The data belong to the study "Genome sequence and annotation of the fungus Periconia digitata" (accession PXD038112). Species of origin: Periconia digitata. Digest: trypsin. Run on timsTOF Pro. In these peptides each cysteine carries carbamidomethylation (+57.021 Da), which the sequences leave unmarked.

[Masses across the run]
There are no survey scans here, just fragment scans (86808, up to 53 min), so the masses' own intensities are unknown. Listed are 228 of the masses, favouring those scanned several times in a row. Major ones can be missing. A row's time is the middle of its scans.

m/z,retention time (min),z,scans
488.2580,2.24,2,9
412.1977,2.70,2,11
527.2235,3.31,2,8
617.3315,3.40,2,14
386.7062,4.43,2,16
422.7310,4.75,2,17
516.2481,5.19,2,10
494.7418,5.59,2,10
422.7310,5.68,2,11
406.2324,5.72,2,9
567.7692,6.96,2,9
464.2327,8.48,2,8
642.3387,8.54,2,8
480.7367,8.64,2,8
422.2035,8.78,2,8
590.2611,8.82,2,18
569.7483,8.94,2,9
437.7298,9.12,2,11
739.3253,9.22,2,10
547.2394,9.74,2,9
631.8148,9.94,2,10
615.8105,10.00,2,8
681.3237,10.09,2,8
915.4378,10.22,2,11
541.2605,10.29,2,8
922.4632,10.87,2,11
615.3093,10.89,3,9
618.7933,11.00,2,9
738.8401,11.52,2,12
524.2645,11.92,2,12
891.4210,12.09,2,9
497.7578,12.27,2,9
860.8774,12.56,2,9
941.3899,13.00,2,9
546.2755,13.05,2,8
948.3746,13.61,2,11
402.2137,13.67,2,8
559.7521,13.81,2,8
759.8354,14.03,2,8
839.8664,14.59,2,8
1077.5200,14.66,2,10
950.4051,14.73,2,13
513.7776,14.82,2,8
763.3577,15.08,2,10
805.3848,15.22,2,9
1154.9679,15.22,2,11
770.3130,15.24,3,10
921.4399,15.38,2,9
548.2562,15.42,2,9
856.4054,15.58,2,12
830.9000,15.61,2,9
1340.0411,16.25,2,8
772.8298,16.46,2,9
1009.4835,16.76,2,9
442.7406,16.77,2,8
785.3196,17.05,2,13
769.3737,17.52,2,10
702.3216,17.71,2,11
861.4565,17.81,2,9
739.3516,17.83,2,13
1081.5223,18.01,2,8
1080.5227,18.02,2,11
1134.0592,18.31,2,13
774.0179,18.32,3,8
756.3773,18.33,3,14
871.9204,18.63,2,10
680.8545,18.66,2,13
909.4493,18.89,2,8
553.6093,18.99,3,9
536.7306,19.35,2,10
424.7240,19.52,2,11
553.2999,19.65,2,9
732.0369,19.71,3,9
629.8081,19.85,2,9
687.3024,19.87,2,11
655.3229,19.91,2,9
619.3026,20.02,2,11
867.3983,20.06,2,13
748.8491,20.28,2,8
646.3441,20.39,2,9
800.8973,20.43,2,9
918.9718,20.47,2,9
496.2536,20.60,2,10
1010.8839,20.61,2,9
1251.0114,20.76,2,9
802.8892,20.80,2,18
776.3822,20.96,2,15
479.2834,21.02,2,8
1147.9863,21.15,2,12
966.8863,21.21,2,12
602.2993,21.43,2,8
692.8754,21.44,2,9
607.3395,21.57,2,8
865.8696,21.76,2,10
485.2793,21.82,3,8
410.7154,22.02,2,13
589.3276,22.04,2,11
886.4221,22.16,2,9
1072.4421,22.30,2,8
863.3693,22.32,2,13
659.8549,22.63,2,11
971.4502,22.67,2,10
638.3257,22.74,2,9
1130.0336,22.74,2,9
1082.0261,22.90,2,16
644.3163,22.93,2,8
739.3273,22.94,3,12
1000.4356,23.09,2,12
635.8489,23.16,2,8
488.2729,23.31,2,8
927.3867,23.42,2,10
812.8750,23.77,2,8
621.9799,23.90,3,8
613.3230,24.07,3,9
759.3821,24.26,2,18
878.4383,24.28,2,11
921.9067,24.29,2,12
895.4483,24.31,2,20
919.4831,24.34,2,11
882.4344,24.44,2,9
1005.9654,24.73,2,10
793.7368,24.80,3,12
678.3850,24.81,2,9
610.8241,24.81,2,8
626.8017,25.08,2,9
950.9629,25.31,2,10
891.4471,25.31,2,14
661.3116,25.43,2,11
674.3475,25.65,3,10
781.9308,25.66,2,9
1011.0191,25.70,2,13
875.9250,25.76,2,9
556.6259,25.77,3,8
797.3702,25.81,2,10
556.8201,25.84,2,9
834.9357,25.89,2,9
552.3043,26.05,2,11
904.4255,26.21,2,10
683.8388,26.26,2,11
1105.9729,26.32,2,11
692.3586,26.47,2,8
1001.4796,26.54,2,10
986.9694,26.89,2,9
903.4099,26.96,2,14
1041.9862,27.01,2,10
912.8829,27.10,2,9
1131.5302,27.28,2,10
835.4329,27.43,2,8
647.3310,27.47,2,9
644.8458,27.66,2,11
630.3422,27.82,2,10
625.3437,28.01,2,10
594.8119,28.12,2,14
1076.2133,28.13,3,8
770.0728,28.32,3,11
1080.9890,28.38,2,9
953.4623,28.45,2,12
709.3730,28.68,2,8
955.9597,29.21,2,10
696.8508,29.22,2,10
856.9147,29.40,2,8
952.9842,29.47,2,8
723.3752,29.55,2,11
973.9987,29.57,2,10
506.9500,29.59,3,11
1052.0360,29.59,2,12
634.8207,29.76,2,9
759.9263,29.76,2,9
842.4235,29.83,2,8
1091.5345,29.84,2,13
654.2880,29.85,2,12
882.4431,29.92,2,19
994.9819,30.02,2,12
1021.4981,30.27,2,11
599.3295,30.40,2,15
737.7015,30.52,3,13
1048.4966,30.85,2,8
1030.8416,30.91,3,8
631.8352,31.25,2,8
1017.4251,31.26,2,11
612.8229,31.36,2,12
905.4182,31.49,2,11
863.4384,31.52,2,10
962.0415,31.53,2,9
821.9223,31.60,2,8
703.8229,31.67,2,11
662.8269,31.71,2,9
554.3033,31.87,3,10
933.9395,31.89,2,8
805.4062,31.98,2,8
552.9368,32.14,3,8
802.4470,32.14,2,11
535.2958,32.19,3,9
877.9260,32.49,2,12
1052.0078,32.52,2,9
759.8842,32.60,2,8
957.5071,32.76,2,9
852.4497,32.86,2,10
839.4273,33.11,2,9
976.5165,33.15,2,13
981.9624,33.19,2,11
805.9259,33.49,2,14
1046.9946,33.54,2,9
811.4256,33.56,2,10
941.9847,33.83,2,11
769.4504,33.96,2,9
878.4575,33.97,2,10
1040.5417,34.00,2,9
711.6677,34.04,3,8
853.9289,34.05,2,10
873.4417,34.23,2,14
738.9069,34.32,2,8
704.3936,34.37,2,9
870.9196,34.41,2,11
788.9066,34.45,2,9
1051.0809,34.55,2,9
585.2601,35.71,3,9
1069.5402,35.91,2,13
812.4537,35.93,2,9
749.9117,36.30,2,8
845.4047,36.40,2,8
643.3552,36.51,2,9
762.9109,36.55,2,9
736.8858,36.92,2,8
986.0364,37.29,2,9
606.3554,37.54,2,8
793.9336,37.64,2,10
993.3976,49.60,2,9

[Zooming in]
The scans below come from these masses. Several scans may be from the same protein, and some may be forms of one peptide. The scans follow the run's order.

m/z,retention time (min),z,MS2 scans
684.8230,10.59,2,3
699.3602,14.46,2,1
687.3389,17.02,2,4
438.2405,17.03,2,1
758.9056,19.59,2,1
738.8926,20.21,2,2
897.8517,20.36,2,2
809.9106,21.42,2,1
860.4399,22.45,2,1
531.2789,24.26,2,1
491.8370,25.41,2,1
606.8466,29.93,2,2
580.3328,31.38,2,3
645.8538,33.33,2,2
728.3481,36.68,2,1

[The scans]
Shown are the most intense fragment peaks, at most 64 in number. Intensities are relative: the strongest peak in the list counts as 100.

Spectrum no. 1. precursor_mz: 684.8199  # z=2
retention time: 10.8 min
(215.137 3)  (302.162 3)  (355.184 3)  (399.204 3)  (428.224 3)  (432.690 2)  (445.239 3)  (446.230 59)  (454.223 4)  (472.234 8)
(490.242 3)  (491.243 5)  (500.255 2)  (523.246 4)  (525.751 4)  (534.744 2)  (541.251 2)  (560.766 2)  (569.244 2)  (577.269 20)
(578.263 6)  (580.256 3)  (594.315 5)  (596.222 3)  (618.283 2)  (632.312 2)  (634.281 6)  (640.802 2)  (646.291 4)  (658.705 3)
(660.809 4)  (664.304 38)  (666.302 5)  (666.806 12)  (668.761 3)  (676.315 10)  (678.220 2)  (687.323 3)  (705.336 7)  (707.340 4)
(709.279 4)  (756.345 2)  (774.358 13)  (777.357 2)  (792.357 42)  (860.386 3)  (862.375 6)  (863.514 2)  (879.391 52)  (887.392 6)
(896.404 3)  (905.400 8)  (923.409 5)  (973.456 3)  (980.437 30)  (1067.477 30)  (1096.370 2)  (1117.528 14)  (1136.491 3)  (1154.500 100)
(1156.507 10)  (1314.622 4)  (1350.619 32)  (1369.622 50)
Candidate sequences:
- TLSSTSQSMPSSR (high)
Protein: Nuclear pore complex protein Nup85 (PDIGIT_LOCUS12805, A0A9W4UR69)
Explained peaks:
  446.230 y4+
  577.269 y5+
  664.304 y6+
  792.357 y7+
  879.391 y8+
  980.437 y9+
  1067.477 y10+
  1154.500 y11+
  215.137 b2+
  490.242 b5+
  705.336 b7+
  923.409 b9+
  428.224 y4-H2O+
  646.291 y6-H2O+
  862.375 y8-NH3+
  1136.491 y11-H2O+
  569.244 y11-NH3++
  472.234 b5-H2O+
  687.323 b7-H2O+
  774.358 b8-H2O+
  905.400 b9-H2O+
  676.315 precursor-NH3++

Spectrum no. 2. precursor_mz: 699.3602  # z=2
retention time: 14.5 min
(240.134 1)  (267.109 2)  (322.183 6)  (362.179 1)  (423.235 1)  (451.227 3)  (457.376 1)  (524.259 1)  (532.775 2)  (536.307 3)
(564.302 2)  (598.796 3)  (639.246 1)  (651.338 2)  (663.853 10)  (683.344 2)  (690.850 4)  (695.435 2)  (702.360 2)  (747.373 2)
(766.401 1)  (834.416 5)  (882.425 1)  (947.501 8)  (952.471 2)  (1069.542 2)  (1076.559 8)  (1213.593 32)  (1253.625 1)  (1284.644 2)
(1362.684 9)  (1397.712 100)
Candidate sequences:
- ALHELSTEAVEAK (high)
Protein: Nuclear condensin complex subunit 3 C-terminal domain-containing protein (PDIGIT_LOCUS2564, A0A9W4XLK7)
Explained peaks:
  747.373 y7+
  834.416 y8+
  947.501 y9+
  1076.559 y10+
  1213.593 y11+
  663.853 y12++
  322.183 b3+
  451.227 b4+
  564.302 b5+
  651.338 b6+
  952.471 b9+
  598.796 y11-NH3++
  423.235 a4+
  690.850 precursor-NH3++
  1397.712 precursor+

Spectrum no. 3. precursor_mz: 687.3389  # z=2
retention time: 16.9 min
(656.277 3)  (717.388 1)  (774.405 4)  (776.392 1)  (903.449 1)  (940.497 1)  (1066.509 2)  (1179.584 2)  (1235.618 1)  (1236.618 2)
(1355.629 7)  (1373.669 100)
Candidate sequences:
- HGIYEGVGEGSLR (fairly high)
Protein: Nuclear pore complex protein Nup85 (PDIGIT_LOCUS12805, A0A9W4UR69)
Explained peaks:
  717.388 y7+
  774.405 y8+
  903.449 y9+
  1066.509 y10+
  1179.584 y11+
  1236.618 y12+
  1373.669 precursor+

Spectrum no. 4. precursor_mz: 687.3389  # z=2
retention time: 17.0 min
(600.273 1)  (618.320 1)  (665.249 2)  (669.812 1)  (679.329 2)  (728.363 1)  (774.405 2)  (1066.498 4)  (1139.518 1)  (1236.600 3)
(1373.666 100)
The same precursor as scan 3 and at about the same time. Shared peaks include scan 3's y8+, y10+ and y12+.
Candidate sequences:
- HGIYEGVGEGSLR (fairly high)
Protein: Nuclear pore complex protein Nup85 (PDIGIT_LOCUS12805, A0A9W4UR69)
Explained peaks:
  618.320 y6+
  774.405 y8+
  1066.498 y10+
  1236.600 y12+
  600.273 b5+
  1373.666 precursor+

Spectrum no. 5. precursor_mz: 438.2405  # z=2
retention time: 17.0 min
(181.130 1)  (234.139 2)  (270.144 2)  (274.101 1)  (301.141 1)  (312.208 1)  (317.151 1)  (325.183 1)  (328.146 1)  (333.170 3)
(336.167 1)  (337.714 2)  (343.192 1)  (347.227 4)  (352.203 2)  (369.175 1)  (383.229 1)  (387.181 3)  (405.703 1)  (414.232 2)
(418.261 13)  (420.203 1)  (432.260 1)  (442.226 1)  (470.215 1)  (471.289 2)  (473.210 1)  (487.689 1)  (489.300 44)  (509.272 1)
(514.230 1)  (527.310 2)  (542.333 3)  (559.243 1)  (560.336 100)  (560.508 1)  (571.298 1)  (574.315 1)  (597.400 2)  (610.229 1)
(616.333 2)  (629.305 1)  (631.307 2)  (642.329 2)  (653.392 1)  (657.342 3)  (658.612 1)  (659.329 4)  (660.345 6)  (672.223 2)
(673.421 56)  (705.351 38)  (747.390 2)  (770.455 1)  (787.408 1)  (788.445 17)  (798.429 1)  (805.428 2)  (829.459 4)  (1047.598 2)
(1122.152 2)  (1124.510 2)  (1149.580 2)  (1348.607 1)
Candidate sequences:
- SDIAAALSK (high)
Protein: Core Histone H2A/H2B/H3 domain-containing protein (PDIGIT_LOCUS6297, A0A9W4XIJ8)
Explained peaks:
  234.139 y2+
  347.227 y3+
  418.261 y4+
  489.300 y5+
  560.336 y6+
  673.421 y7+
  788.445 y8+
  387.181 b4+
  471.289 y5-H2O+
  542.333 y6-H2O+
  369.175 b4-H2O+
  343.192 internal-AALS

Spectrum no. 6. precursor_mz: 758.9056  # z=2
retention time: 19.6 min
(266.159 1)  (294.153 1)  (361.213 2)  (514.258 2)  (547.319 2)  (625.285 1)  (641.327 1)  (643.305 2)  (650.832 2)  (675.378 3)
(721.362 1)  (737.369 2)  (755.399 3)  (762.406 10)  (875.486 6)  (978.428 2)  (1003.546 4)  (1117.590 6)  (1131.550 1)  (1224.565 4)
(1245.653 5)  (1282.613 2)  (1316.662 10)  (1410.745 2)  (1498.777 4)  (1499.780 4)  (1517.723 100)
Candidate sequences:
- SLAQNQLSQSVVSR (high)
Protein: Nuclear pore complex protein Nup85 (PDIGIT_LOCUS12805, A0A9W4UR69)
Explained peaks:
  361.213 y3+
  547.319 y5+
  675.378 y6+
  762.406 y7+
  875.486 y8+
  1003.546 y9+
  1117.590 y10+
  1245.653 y11+
  514.258 b5+
  755.399 b7+
  625.285 b6-NH3+

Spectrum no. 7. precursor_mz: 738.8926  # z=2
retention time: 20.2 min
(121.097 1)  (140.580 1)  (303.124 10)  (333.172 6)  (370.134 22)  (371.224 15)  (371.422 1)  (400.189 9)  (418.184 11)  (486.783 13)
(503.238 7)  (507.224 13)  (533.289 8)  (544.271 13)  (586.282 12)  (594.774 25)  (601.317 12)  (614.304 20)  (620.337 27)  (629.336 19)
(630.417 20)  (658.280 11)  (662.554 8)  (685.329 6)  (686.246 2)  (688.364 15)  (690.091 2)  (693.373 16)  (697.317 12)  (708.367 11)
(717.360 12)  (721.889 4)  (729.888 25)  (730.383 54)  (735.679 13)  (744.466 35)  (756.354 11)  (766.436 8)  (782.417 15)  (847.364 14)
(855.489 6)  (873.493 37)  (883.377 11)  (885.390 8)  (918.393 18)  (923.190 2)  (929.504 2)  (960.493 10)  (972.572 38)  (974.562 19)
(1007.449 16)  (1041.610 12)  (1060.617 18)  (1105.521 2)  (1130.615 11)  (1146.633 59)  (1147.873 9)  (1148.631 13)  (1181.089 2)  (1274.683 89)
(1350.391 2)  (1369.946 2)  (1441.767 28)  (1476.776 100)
Candidate sequences:
- TTQSSVENSAVLIK (high)
Protein: Nuclear pore complex protein Nup85 (PDIGIT_LOCUS12805, A0A9W4UR69)
Explained peaks:
  630.417 y6+
  744.466 y7+
  873.493 y8+
  972.572 y9+
  486.783 y9++
  1146.633 y11+
  1274.683 y12+
  688.364 y13++
  418.184 b4+
  847.364 b8+
  855.489 y8-H2O+
  1041.610 y10-H2O+
  629.336 y12-NH3++
  400.189 b4-H2O+
  586.282 b6-H2O+
  729.888 precursor-H2O++
  730.383 precursor-NH3++
  1476.776 precursor+
  371.224 internal-SAVL

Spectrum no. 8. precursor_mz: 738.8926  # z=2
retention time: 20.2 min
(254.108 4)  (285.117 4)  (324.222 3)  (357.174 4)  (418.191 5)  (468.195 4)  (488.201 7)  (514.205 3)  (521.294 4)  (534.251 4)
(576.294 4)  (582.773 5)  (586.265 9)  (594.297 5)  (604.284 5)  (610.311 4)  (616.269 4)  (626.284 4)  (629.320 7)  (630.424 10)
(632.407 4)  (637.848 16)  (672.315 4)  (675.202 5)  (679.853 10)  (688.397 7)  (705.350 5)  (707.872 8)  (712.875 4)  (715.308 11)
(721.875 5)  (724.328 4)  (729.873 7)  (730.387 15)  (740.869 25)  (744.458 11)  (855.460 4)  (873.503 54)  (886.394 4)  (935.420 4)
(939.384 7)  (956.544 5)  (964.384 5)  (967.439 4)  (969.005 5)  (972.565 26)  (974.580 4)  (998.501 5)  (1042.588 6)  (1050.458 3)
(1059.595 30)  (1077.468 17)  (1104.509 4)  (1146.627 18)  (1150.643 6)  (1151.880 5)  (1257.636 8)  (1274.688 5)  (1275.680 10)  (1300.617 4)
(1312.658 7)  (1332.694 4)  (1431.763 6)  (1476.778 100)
The same precursor as scan 7 and at about the same time. The peaks in common include that scan's b4+, y6+, y7+, y8+, y9+, y11+ and y12+.
Candidate sequences:
- TTQSSVENSAVLIK (high)
Protein: Nuclear pore complex protein Nup85 (PDIGIT_LOCUS12805, A0A9W4UR69)
Explained peaks:
  630.424 y6+
  744.458 y7+
  873.503 y8+
  972.565 y9+
  1059.595 y10+
  1146.627 y11+
  1274.688 y12+
  637.848 y12++
  418.191 b4+
  604.284 b6+
  1104.509 b11+
  521.294 y10-H2O++
  679.853 y13-NH3++
  488.201 b5-NH3+
  1312.658 b13-H2O+
  576.294 a6+
  730.387 precursor-NH3++
  1476.778 precursor+

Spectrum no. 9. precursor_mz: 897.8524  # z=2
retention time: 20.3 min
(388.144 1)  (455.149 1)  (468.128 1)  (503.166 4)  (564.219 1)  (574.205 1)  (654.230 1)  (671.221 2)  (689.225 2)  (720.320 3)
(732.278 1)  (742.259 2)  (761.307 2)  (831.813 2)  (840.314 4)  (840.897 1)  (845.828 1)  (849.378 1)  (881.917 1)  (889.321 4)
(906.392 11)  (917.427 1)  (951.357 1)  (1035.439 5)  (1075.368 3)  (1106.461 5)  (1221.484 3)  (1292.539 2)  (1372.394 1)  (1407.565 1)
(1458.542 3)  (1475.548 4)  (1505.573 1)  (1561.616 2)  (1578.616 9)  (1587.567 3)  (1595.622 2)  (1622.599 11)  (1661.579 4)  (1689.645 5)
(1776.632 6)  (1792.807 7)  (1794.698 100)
Candidate sequences:
- DTGNDADAEGEREDFGP (high)
Protein: Core Histone H2A/H2B/H3 domain-containing protein (PDIGIT_LOCUS6297, A0A9W4XIJ8)
Explained peaks:
  564.219 y5+
  720.320 y6+
  849.378 y7+
  906.392 y8+
  1035.439 y9+
  1106.461 y10+
  1221.484 y11+
  1292.539 y12+
  1407.565 y13+
  761.307 y14++
  1578.616 y15+
  388.144 b4+
  503.166 b5+
  574.205 b6+
  689.225 b7+
  889.321 b9+
  1075.368 b11+
  1475.548 b14+
  1622.599 b15+
  840.314 b16++
  1561.616 y15-NH3+
  671.221 b7-H2O+
  742.259 b8-H2O+
  1458.542 b14-NH3+
  831.813 b16-NH3++
  1794.698 precursor+

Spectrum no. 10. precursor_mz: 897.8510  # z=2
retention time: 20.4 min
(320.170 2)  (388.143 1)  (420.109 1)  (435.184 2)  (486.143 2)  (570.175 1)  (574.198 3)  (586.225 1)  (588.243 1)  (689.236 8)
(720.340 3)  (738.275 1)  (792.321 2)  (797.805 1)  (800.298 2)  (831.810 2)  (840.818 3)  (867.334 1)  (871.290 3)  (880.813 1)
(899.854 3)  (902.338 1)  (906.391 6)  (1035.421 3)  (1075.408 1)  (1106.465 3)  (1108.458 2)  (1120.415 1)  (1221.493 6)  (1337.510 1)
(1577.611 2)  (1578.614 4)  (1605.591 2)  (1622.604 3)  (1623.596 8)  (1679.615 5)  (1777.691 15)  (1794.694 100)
Same precursor as scan 9 and at about the same time. Recurring here: scan 9's b6+, b7+, b15+, y8+, y9+, y10+, y11+ and y15+.
Candidate sequences:
- DTGNDADAEGEREDFGP (high)
Protein: Core Histone H2A/H2B/H3 domain-containing protein (PDIGIT_LOCUS6297, A0A9W4XIJ8)
Explained peaks:
  435.184 y4+
  906.391 y8+
  1035.421 y9+
  1106.465 y10+
  1221.493 y11+
  1578.614 y15+
  388.143 b4+
  574.198 b6+
  689.236 b7+
  738.275 b14++
  1622.604 b15+
  1679.615 b16+
  486.143 b5-NH3+
  871.290 b9-H2O+
  1605.591 b15-NH3+
  831.810 b16-NH3++
  1794.694 precursor+

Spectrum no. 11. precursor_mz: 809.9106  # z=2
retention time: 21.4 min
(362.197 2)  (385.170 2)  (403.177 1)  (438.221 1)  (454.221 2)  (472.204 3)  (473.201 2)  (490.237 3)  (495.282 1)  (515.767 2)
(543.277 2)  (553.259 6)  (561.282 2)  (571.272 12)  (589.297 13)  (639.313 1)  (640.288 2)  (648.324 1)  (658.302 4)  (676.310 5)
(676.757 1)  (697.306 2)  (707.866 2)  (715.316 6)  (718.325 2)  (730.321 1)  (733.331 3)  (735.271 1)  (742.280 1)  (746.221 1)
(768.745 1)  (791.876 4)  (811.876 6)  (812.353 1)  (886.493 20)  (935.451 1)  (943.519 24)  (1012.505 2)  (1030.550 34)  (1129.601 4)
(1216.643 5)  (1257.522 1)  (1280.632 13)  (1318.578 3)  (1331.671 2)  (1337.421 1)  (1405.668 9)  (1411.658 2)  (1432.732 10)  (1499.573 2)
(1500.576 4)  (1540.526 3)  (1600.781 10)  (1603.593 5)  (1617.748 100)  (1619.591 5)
Candidate sequences:
- SVTDSVSGPSIVQSGAK (high)
Protein: Nuclear pore complex protein Nup85 (PDIGIT_LOCUS12805, A0A9W4UR69)
Explained peaks:
  362.197 y4+
  886.493 y9+
  943.519 y10+
  1030.550 y11+
  515.767 y11++
  1129.601 y12+
  1216.643 y13+
  1331.671 y14+
  1432.732 y15+
  403.177 b4+
  676.310 b7+
  733.331 b8+
  707.866 y15-H2O++
  385.170 b4-H2O+
  472.204 b5-H2O+
  571.272 b6-H2O+
  658.302 b7-H2O+
  715.316 b8-H2O+
  1012.505 b11-H2O+

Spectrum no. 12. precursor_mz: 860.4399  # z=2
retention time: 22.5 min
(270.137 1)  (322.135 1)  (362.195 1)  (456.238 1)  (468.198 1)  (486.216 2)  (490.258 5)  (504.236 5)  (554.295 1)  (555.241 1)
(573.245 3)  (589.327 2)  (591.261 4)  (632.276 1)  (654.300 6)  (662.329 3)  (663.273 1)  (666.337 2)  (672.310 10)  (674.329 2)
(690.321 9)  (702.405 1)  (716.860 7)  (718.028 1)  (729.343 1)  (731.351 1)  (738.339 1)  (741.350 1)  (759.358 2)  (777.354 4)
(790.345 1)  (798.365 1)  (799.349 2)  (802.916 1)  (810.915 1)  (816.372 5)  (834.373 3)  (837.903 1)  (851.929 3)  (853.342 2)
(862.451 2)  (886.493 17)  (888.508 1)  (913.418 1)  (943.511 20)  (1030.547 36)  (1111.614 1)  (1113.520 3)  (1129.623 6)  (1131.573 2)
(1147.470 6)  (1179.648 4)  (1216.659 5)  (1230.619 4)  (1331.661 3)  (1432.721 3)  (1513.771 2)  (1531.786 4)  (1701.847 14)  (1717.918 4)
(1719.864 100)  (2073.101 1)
Compared with scan 11, this peptide measures about 101.06 Da heavier. The peaks in common include that scan's y4+, y9+, y10+, y11+, y12+, y13+, y14+ and y15+. Shifted by that mass: scan 11's b4+ to 504.236 (b5+ here), b7+ to 777.354 (b8+ here), b8+ to 834.373 (b9+ here).
Candidate sequences:
- TSVTDSVSGPSIVQSGAK (high)
Protein: Nuclear pore complex protein Nup85 (PDIGIT_LOCUS12805, A0A9W4UR69)
Explained peaks:
  362.195 y4+
  490.258 y5+
  589.327 y6+
  702.405 y7+
  886.493 y9+
  943.511 y10+
  1030.547 y11+
  1129.623 y12+
  1216.659 y13+
  1331.661 y14+
  666.337 y14++
  1432.721 y15+
  716.860 y15++
  1531.786 y16+
  504.236 b5+
  591.261 b6+
  690.321 b7+
  777.354 b8+
  834.373 b9+
  1131.573 b12+
  1230.619 b13+
  1111.614 y12-H2O+
  1513.771 y16-H2O+
  486.216 b5-H2O+
  573.245 b6-H2O+
  672.310 b7-H2O+
  759.358 b8-H2O+
  816.372 b9-H2O+
  913.418 b10-H2O+
  1113.520 b12-H2O+
  662.329 a7+
  851.929 precursor-NH3++
  1719.864 precursor+

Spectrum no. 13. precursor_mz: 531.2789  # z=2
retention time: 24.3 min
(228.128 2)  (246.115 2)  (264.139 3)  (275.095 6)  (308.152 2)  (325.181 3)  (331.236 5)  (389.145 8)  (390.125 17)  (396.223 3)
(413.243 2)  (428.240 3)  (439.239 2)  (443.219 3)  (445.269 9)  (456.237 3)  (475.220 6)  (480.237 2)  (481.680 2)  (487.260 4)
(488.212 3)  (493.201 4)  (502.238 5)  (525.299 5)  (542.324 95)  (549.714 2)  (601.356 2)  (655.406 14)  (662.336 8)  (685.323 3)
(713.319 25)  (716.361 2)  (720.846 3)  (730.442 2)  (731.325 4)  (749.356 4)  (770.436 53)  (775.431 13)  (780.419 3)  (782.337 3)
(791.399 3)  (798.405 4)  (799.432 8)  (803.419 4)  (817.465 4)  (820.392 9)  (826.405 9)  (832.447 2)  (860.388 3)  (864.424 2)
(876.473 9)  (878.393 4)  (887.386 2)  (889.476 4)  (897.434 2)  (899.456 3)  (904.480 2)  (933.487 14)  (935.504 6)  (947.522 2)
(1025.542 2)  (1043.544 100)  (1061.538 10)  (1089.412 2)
Candidate sequences:
- QYDLPNIAK (high)
Protein: Nuclear pore complex protein Nup85 (PDIGIT_LOCUS12805, A0A9W4UR69)
Explained peaks:
  331.236 y3+
  445.269 y4+
  542.324 y5+
  655.406 y6+
  770.436 y7+
  933.487 y8+
  731.325 b6+
  428.240 y4-NH3+
  525.299 y5-NH3+
  275.095 b2-NH3+
  389.145 b3-H2O+
  390.125 b3-NH3+
  502.238 b4-H2O+
  713.319 b6-H2O+
  826.405 b7-H2O+
  897.434 b8-H2O+
  264.139 a2+
  325.181 internal-LPN

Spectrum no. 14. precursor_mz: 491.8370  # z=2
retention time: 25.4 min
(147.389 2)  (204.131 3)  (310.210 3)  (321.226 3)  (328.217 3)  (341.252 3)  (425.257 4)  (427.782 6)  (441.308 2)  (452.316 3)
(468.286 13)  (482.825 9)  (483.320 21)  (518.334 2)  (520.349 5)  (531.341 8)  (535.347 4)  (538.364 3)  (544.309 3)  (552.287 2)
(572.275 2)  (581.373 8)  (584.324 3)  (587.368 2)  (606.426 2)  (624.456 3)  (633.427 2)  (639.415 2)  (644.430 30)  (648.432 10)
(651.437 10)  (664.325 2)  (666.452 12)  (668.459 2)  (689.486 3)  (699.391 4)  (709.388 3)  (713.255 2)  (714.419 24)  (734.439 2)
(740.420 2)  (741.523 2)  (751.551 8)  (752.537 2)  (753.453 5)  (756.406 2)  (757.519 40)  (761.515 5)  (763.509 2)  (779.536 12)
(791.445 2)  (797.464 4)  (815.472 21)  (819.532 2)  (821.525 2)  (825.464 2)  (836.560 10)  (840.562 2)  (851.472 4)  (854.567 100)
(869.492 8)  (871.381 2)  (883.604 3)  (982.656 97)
Candidate sequences:
- KPLLTLLGK (high)
Protein: Nuclear condensin complex subunit 3 C-terminal domain-containing protein (PDIGIT_LOCUS2564, A0A9W4XLK7)
Explained peaks:
  204.131 y2+
  531.341 y5+
  644.430 y6+
  757.519 y7+
  854.567 y8+
  427.782 y8++
  452.316 b4+
  666.452 b6+
  779.536 b7+
  836.560 b8+
  321.226 b3-H2O+
  535.347 b5-H2O+
  648.432 b6-H2O+
  761.515 b7-H2O+
  819.532 b8-NH3+
  482.825 precursor-H2O++
  483.320 precursor-NH3++
  982.656 precursor+
  441.308 internal-LLTL
  651.437 internal-PLLTLL

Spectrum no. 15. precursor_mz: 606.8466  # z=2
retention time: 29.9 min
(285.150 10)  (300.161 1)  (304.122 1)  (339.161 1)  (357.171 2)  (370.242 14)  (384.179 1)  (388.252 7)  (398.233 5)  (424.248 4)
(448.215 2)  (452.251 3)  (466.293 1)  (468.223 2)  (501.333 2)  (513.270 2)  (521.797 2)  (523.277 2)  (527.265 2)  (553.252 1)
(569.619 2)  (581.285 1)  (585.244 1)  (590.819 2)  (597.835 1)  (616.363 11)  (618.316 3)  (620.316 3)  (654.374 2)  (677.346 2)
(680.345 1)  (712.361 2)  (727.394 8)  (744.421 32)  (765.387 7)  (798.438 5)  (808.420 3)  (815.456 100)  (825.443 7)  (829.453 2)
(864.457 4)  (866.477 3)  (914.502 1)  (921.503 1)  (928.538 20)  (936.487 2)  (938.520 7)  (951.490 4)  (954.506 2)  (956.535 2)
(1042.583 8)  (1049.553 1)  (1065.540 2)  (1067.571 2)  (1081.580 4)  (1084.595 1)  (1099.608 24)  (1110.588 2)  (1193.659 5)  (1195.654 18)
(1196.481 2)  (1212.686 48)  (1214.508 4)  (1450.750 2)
Candidate sequences:
- IGNIAQDLLQK (high)
Protein: Nuclear pore complex protein Nup85 (PDIGIT_LOCUS12805, A0A9W4UR69)
Explained peaks:
  388.252 y3+
  501.333 y4+
  616.363 y5+
  744.421 y6+
  815.456 y7+
  928.538 y8+
  1042.583 y9+
  521.797 y9++
  1099.608 y10+
  285.150 b3+
  398.233 b4+
  712.361 b7+
  825.443 b8+
  938.520 b9+
  370.242 y3-H2O+
  727.394 y6-NH3+
  798.438 y7-NH3+
  1081.580 y10-H2O+
  452.251 b5-NH3+
  808.420 b8-NH3+
  921.503 b9-NH3+
  1049.553 b10-NH3+
  597.835 precursor-H2O++
  1212.686 precursor+

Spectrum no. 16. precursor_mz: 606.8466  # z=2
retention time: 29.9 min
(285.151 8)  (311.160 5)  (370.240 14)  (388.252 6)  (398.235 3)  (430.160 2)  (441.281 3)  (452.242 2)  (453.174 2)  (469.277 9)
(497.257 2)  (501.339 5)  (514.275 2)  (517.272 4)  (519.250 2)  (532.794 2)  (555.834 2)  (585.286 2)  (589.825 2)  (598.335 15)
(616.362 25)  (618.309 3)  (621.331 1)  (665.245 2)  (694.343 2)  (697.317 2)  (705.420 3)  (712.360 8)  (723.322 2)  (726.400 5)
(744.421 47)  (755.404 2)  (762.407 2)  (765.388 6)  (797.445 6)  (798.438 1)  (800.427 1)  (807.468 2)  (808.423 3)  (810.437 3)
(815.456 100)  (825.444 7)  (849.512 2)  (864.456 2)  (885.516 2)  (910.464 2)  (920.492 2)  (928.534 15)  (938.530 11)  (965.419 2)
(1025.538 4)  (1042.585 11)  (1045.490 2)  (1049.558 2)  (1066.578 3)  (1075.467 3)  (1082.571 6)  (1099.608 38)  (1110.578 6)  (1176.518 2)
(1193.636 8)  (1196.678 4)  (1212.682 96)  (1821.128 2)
Same precursor as scan 15 and at about the same time. The peaks in common include scan 15's y3+, y4+, y5+, y6+, y7+, y8+, y9+ and y10+.
Candidate sequences:
- IGNIAQDLLQK (high)
Protein: Nuclear pore complex protein Nup85 (PDIGIT_LOCUS12805, A0A9W4UR69)
Explained peaks:
  388.252 y3+
  501.339 y4+
  616.362 y5+
  744.421 y6+
  815.456 y7+
  928.534 y8+
  1042.585 y9+
  1099.608 y10+
  285.151 b3+
  398.235 b4+
  469.277 b5+
  712.360 b7+
  825.444 b8+
  938.530 b9+
  1066.578 b10+
  370.240 y3-H2O+
  726.400 y6-H2O+
  797.445 y7-H2O+
  798.438 y7-NH3+
  1025.538 y9-NH3+
  1082.571 y10-NH3+
  452.242 b5-NH3+
  694.343 b7-H2O+
  808.423 b8-NH3+
  1049.558 b10-NH3+
  441.281 a5+
  598.335 precursor-NH3++
  1212.682 precursor+

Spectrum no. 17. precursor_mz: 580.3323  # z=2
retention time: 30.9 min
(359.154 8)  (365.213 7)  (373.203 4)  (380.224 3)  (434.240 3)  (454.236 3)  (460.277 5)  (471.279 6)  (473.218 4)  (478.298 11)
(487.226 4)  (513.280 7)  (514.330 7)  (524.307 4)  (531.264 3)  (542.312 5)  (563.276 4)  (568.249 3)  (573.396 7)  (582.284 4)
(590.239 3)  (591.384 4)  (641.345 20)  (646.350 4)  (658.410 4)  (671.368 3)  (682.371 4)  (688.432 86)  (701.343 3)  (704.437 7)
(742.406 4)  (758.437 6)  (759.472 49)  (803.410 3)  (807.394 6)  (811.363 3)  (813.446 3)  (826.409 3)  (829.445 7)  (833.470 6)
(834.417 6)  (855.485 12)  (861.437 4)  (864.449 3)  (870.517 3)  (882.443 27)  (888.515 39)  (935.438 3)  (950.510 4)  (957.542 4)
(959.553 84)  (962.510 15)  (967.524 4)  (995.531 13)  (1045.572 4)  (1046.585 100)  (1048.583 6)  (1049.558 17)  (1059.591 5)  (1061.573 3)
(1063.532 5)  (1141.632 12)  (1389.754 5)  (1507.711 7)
Candidate sequences:
- ISAEAPILFAK (high)
Protein: Core Histone H2A/H2B/H3 domain-containing protein (PDIGIT_LOCUS6297, A0A9W4XIJ8)
Explained peaks:
  365.213 y3+
  478.298 y4+
  591.384 y5+
  688.432 y6+
  759.472 y7+
  888.515 y8+
  959.553 y9+
  1046.585 y10+
  682.371 b7+
  870.517 y8-H2O+
  471.279 y9-H2O++
  454.236 b5-H2O+
  359.154 internal-SAEA

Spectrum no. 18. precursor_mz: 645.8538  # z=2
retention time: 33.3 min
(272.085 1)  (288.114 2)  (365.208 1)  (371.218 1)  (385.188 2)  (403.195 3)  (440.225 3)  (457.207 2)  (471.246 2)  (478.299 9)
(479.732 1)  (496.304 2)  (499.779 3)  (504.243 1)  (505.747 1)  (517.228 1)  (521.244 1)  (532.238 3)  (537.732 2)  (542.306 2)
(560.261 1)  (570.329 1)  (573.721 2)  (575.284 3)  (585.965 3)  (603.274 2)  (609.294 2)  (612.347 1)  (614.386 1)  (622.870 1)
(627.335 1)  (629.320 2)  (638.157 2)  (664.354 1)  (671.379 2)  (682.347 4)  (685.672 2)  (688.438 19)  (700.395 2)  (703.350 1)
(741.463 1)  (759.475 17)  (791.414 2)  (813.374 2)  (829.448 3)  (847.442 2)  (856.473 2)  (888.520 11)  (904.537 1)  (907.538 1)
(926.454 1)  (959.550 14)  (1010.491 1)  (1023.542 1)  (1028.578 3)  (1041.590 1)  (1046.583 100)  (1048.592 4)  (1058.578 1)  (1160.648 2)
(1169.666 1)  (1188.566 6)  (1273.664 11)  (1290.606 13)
Compared with scan 17, the neutral mass is about 131.04 Da heavier. Recurring here: that scan's y4+, y6+, y7+, y8+, y9+ and y10+.
Candidate sequences:
- MISAEAPILFAK (high)
Protein: Core Histone H2A/H2B/H3 domain-containing protein (PDIGIT_LOCUS6297, A0A9W4XIJ8)
Explained peaks:
  478.299 y4+
  688.438 y6+
  759.475 y7+
  888.520 y8+
  959.550 y9+
  1046.583 y10+
  403.195 b4+
  532.238 b5+
  603.274 b6+
  1028.578 y10-H2O+
  385.188 b4-H2O+
  504.243 a5+
  575.284 a6+

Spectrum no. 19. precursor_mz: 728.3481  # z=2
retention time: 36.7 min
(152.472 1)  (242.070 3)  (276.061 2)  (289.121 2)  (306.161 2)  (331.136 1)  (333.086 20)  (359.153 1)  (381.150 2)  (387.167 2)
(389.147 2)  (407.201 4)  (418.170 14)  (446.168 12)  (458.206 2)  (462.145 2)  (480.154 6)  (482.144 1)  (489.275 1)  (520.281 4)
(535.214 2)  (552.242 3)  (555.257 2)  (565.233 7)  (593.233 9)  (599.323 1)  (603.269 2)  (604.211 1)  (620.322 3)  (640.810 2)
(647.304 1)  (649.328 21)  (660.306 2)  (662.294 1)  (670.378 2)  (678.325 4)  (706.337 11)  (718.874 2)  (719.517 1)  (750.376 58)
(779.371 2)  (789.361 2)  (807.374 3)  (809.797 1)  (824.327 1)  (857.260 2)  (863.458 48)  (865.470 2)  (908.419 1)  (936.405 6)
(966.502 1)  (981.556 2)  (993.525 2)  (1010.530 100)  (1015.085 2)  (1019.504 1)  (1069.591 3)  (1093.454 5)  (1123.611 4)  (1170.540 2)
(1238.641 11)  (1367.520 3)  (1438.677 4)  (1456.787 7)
Candidate sequences:
- GCDIFITELTMR (high)
Protein: Core Histone H2A/H2B/H3 domain-containing protein (PDIGIT_LOCUS6297, A0A9W4XIJ8)
Explained peaks:
  306.161 y2+
  407.201 y3+
  520.281 y4+
  649.328 y5+
  750.376 y6+
  863.458 y7+
  1010.530 y8+
  1123.611 y9+
  1238.641 y10+
  333.086 b3+
  446.168 b4+
  593.233 b5+
  807.374 b7+
  936.405 b8+
  789.361 b7-H2O+
  418.170 a4+
  779.371 a7+
  276.061 internal-CD
  389.147 internal-CDI

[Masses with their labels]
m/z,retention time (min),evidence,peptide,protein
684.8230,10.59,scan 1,TLSSTSQSMPSSR,Nuclear pore complex protein Nup85 (A0A9W4UR69)
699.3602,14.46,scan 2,ALHELSTEAVEAK,Nuclear condensin complex subunit 3 C-terminal domain-containing protein (A0A9W4XLK7)
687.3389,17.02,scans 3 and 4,HGIYEGVGEGSLR,Nuclear pore complex protein Nup85 (A0A9W4UR69)
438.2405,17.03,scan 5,SDIAAALSK,Core Histone H2A/H2B/H3 domain-containing protein (A0A9W4XIJ8)
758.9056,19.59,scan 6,SLAQNQLSQSVVSR,Nuclear pore complex protein Nup85 (A0A9W4UR69)
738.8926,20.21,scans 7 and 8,TTQSSVENSAVLIK,Nuclear pore complex protein Nup85 (A0A9W4UR69)
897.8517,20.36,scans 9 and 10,DTGNDADAEGEREDFGP,Core Histone H2A/H2B/H3 domain-containing protein (A0A9W4XIJ8)
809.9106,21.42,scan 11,SVTDSVSGPSIVQSGAK,Nuclear pore complex protein Nup85 (A0A9W4UR69)
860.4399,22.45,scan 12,TSVTDSVSGPSIVQSGAK,Nuclear pore complex protein Nup85 (A0A9W4UR69)
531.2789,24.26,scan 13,QYDLPNIAK,Nuclear pore complex protein Nup85 (A0A9W4UR69)
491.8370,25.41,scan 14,KPLLTLLGK,Nuclear condensin complex subunit 3 C-terminal domain-containing protein (A0A9W4XLK7)
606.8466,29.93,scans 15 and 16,IGNIAQDLLQK,Nuclear pore complex protein Nup85 (A0A9W4UR69)
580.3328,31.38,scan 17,ISAEAPILFAK,Core Histone H2A/H2B/H3 domain-containing protein (A0A9W4XIJ8)
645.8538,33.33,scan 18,MISAEAPILFAK,Core Histone H2A/H2B/H3 domain-containing protein (A0A9W4XIJ8)
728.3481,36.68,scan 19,GCDIFITELTMR,Core Histone H2A/H2B/H3 domain-containing protein (A0A9W4XIJ8)

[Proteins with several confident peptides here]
- Scans 1, 3, 4, 6, 7, 8, 11, 12, 13, 15 and 16: 8 peptides of Nuclear pore complex protein Nup85 (PDIGIT_LOCUS12805, A0A9W4UR69). These scans cover residues 84-96, 160-191, 194-202, 246-256, 260-272 and 998-1011 of its 1060 residues.
- Scans 2 and 14: 2 peptides of Nuclear condensin complex subunit 3 C-terminal domain-containing protein (PDIGIT_LOCUS2564, A0A9W4XLK7). These scans cover residues 951-959 and 978-990 of its 1119 residues.
- Scans 5, 9, 10, 17, 18 and 19: 5 peptides of Core Histone H2A/H2B/H3 domain-containing protein (PDIGIT_LOCUS6297, A0A9W4XIJ8). These scans cover residues 110-133, 149-157 and 273-289 of its 289 residues.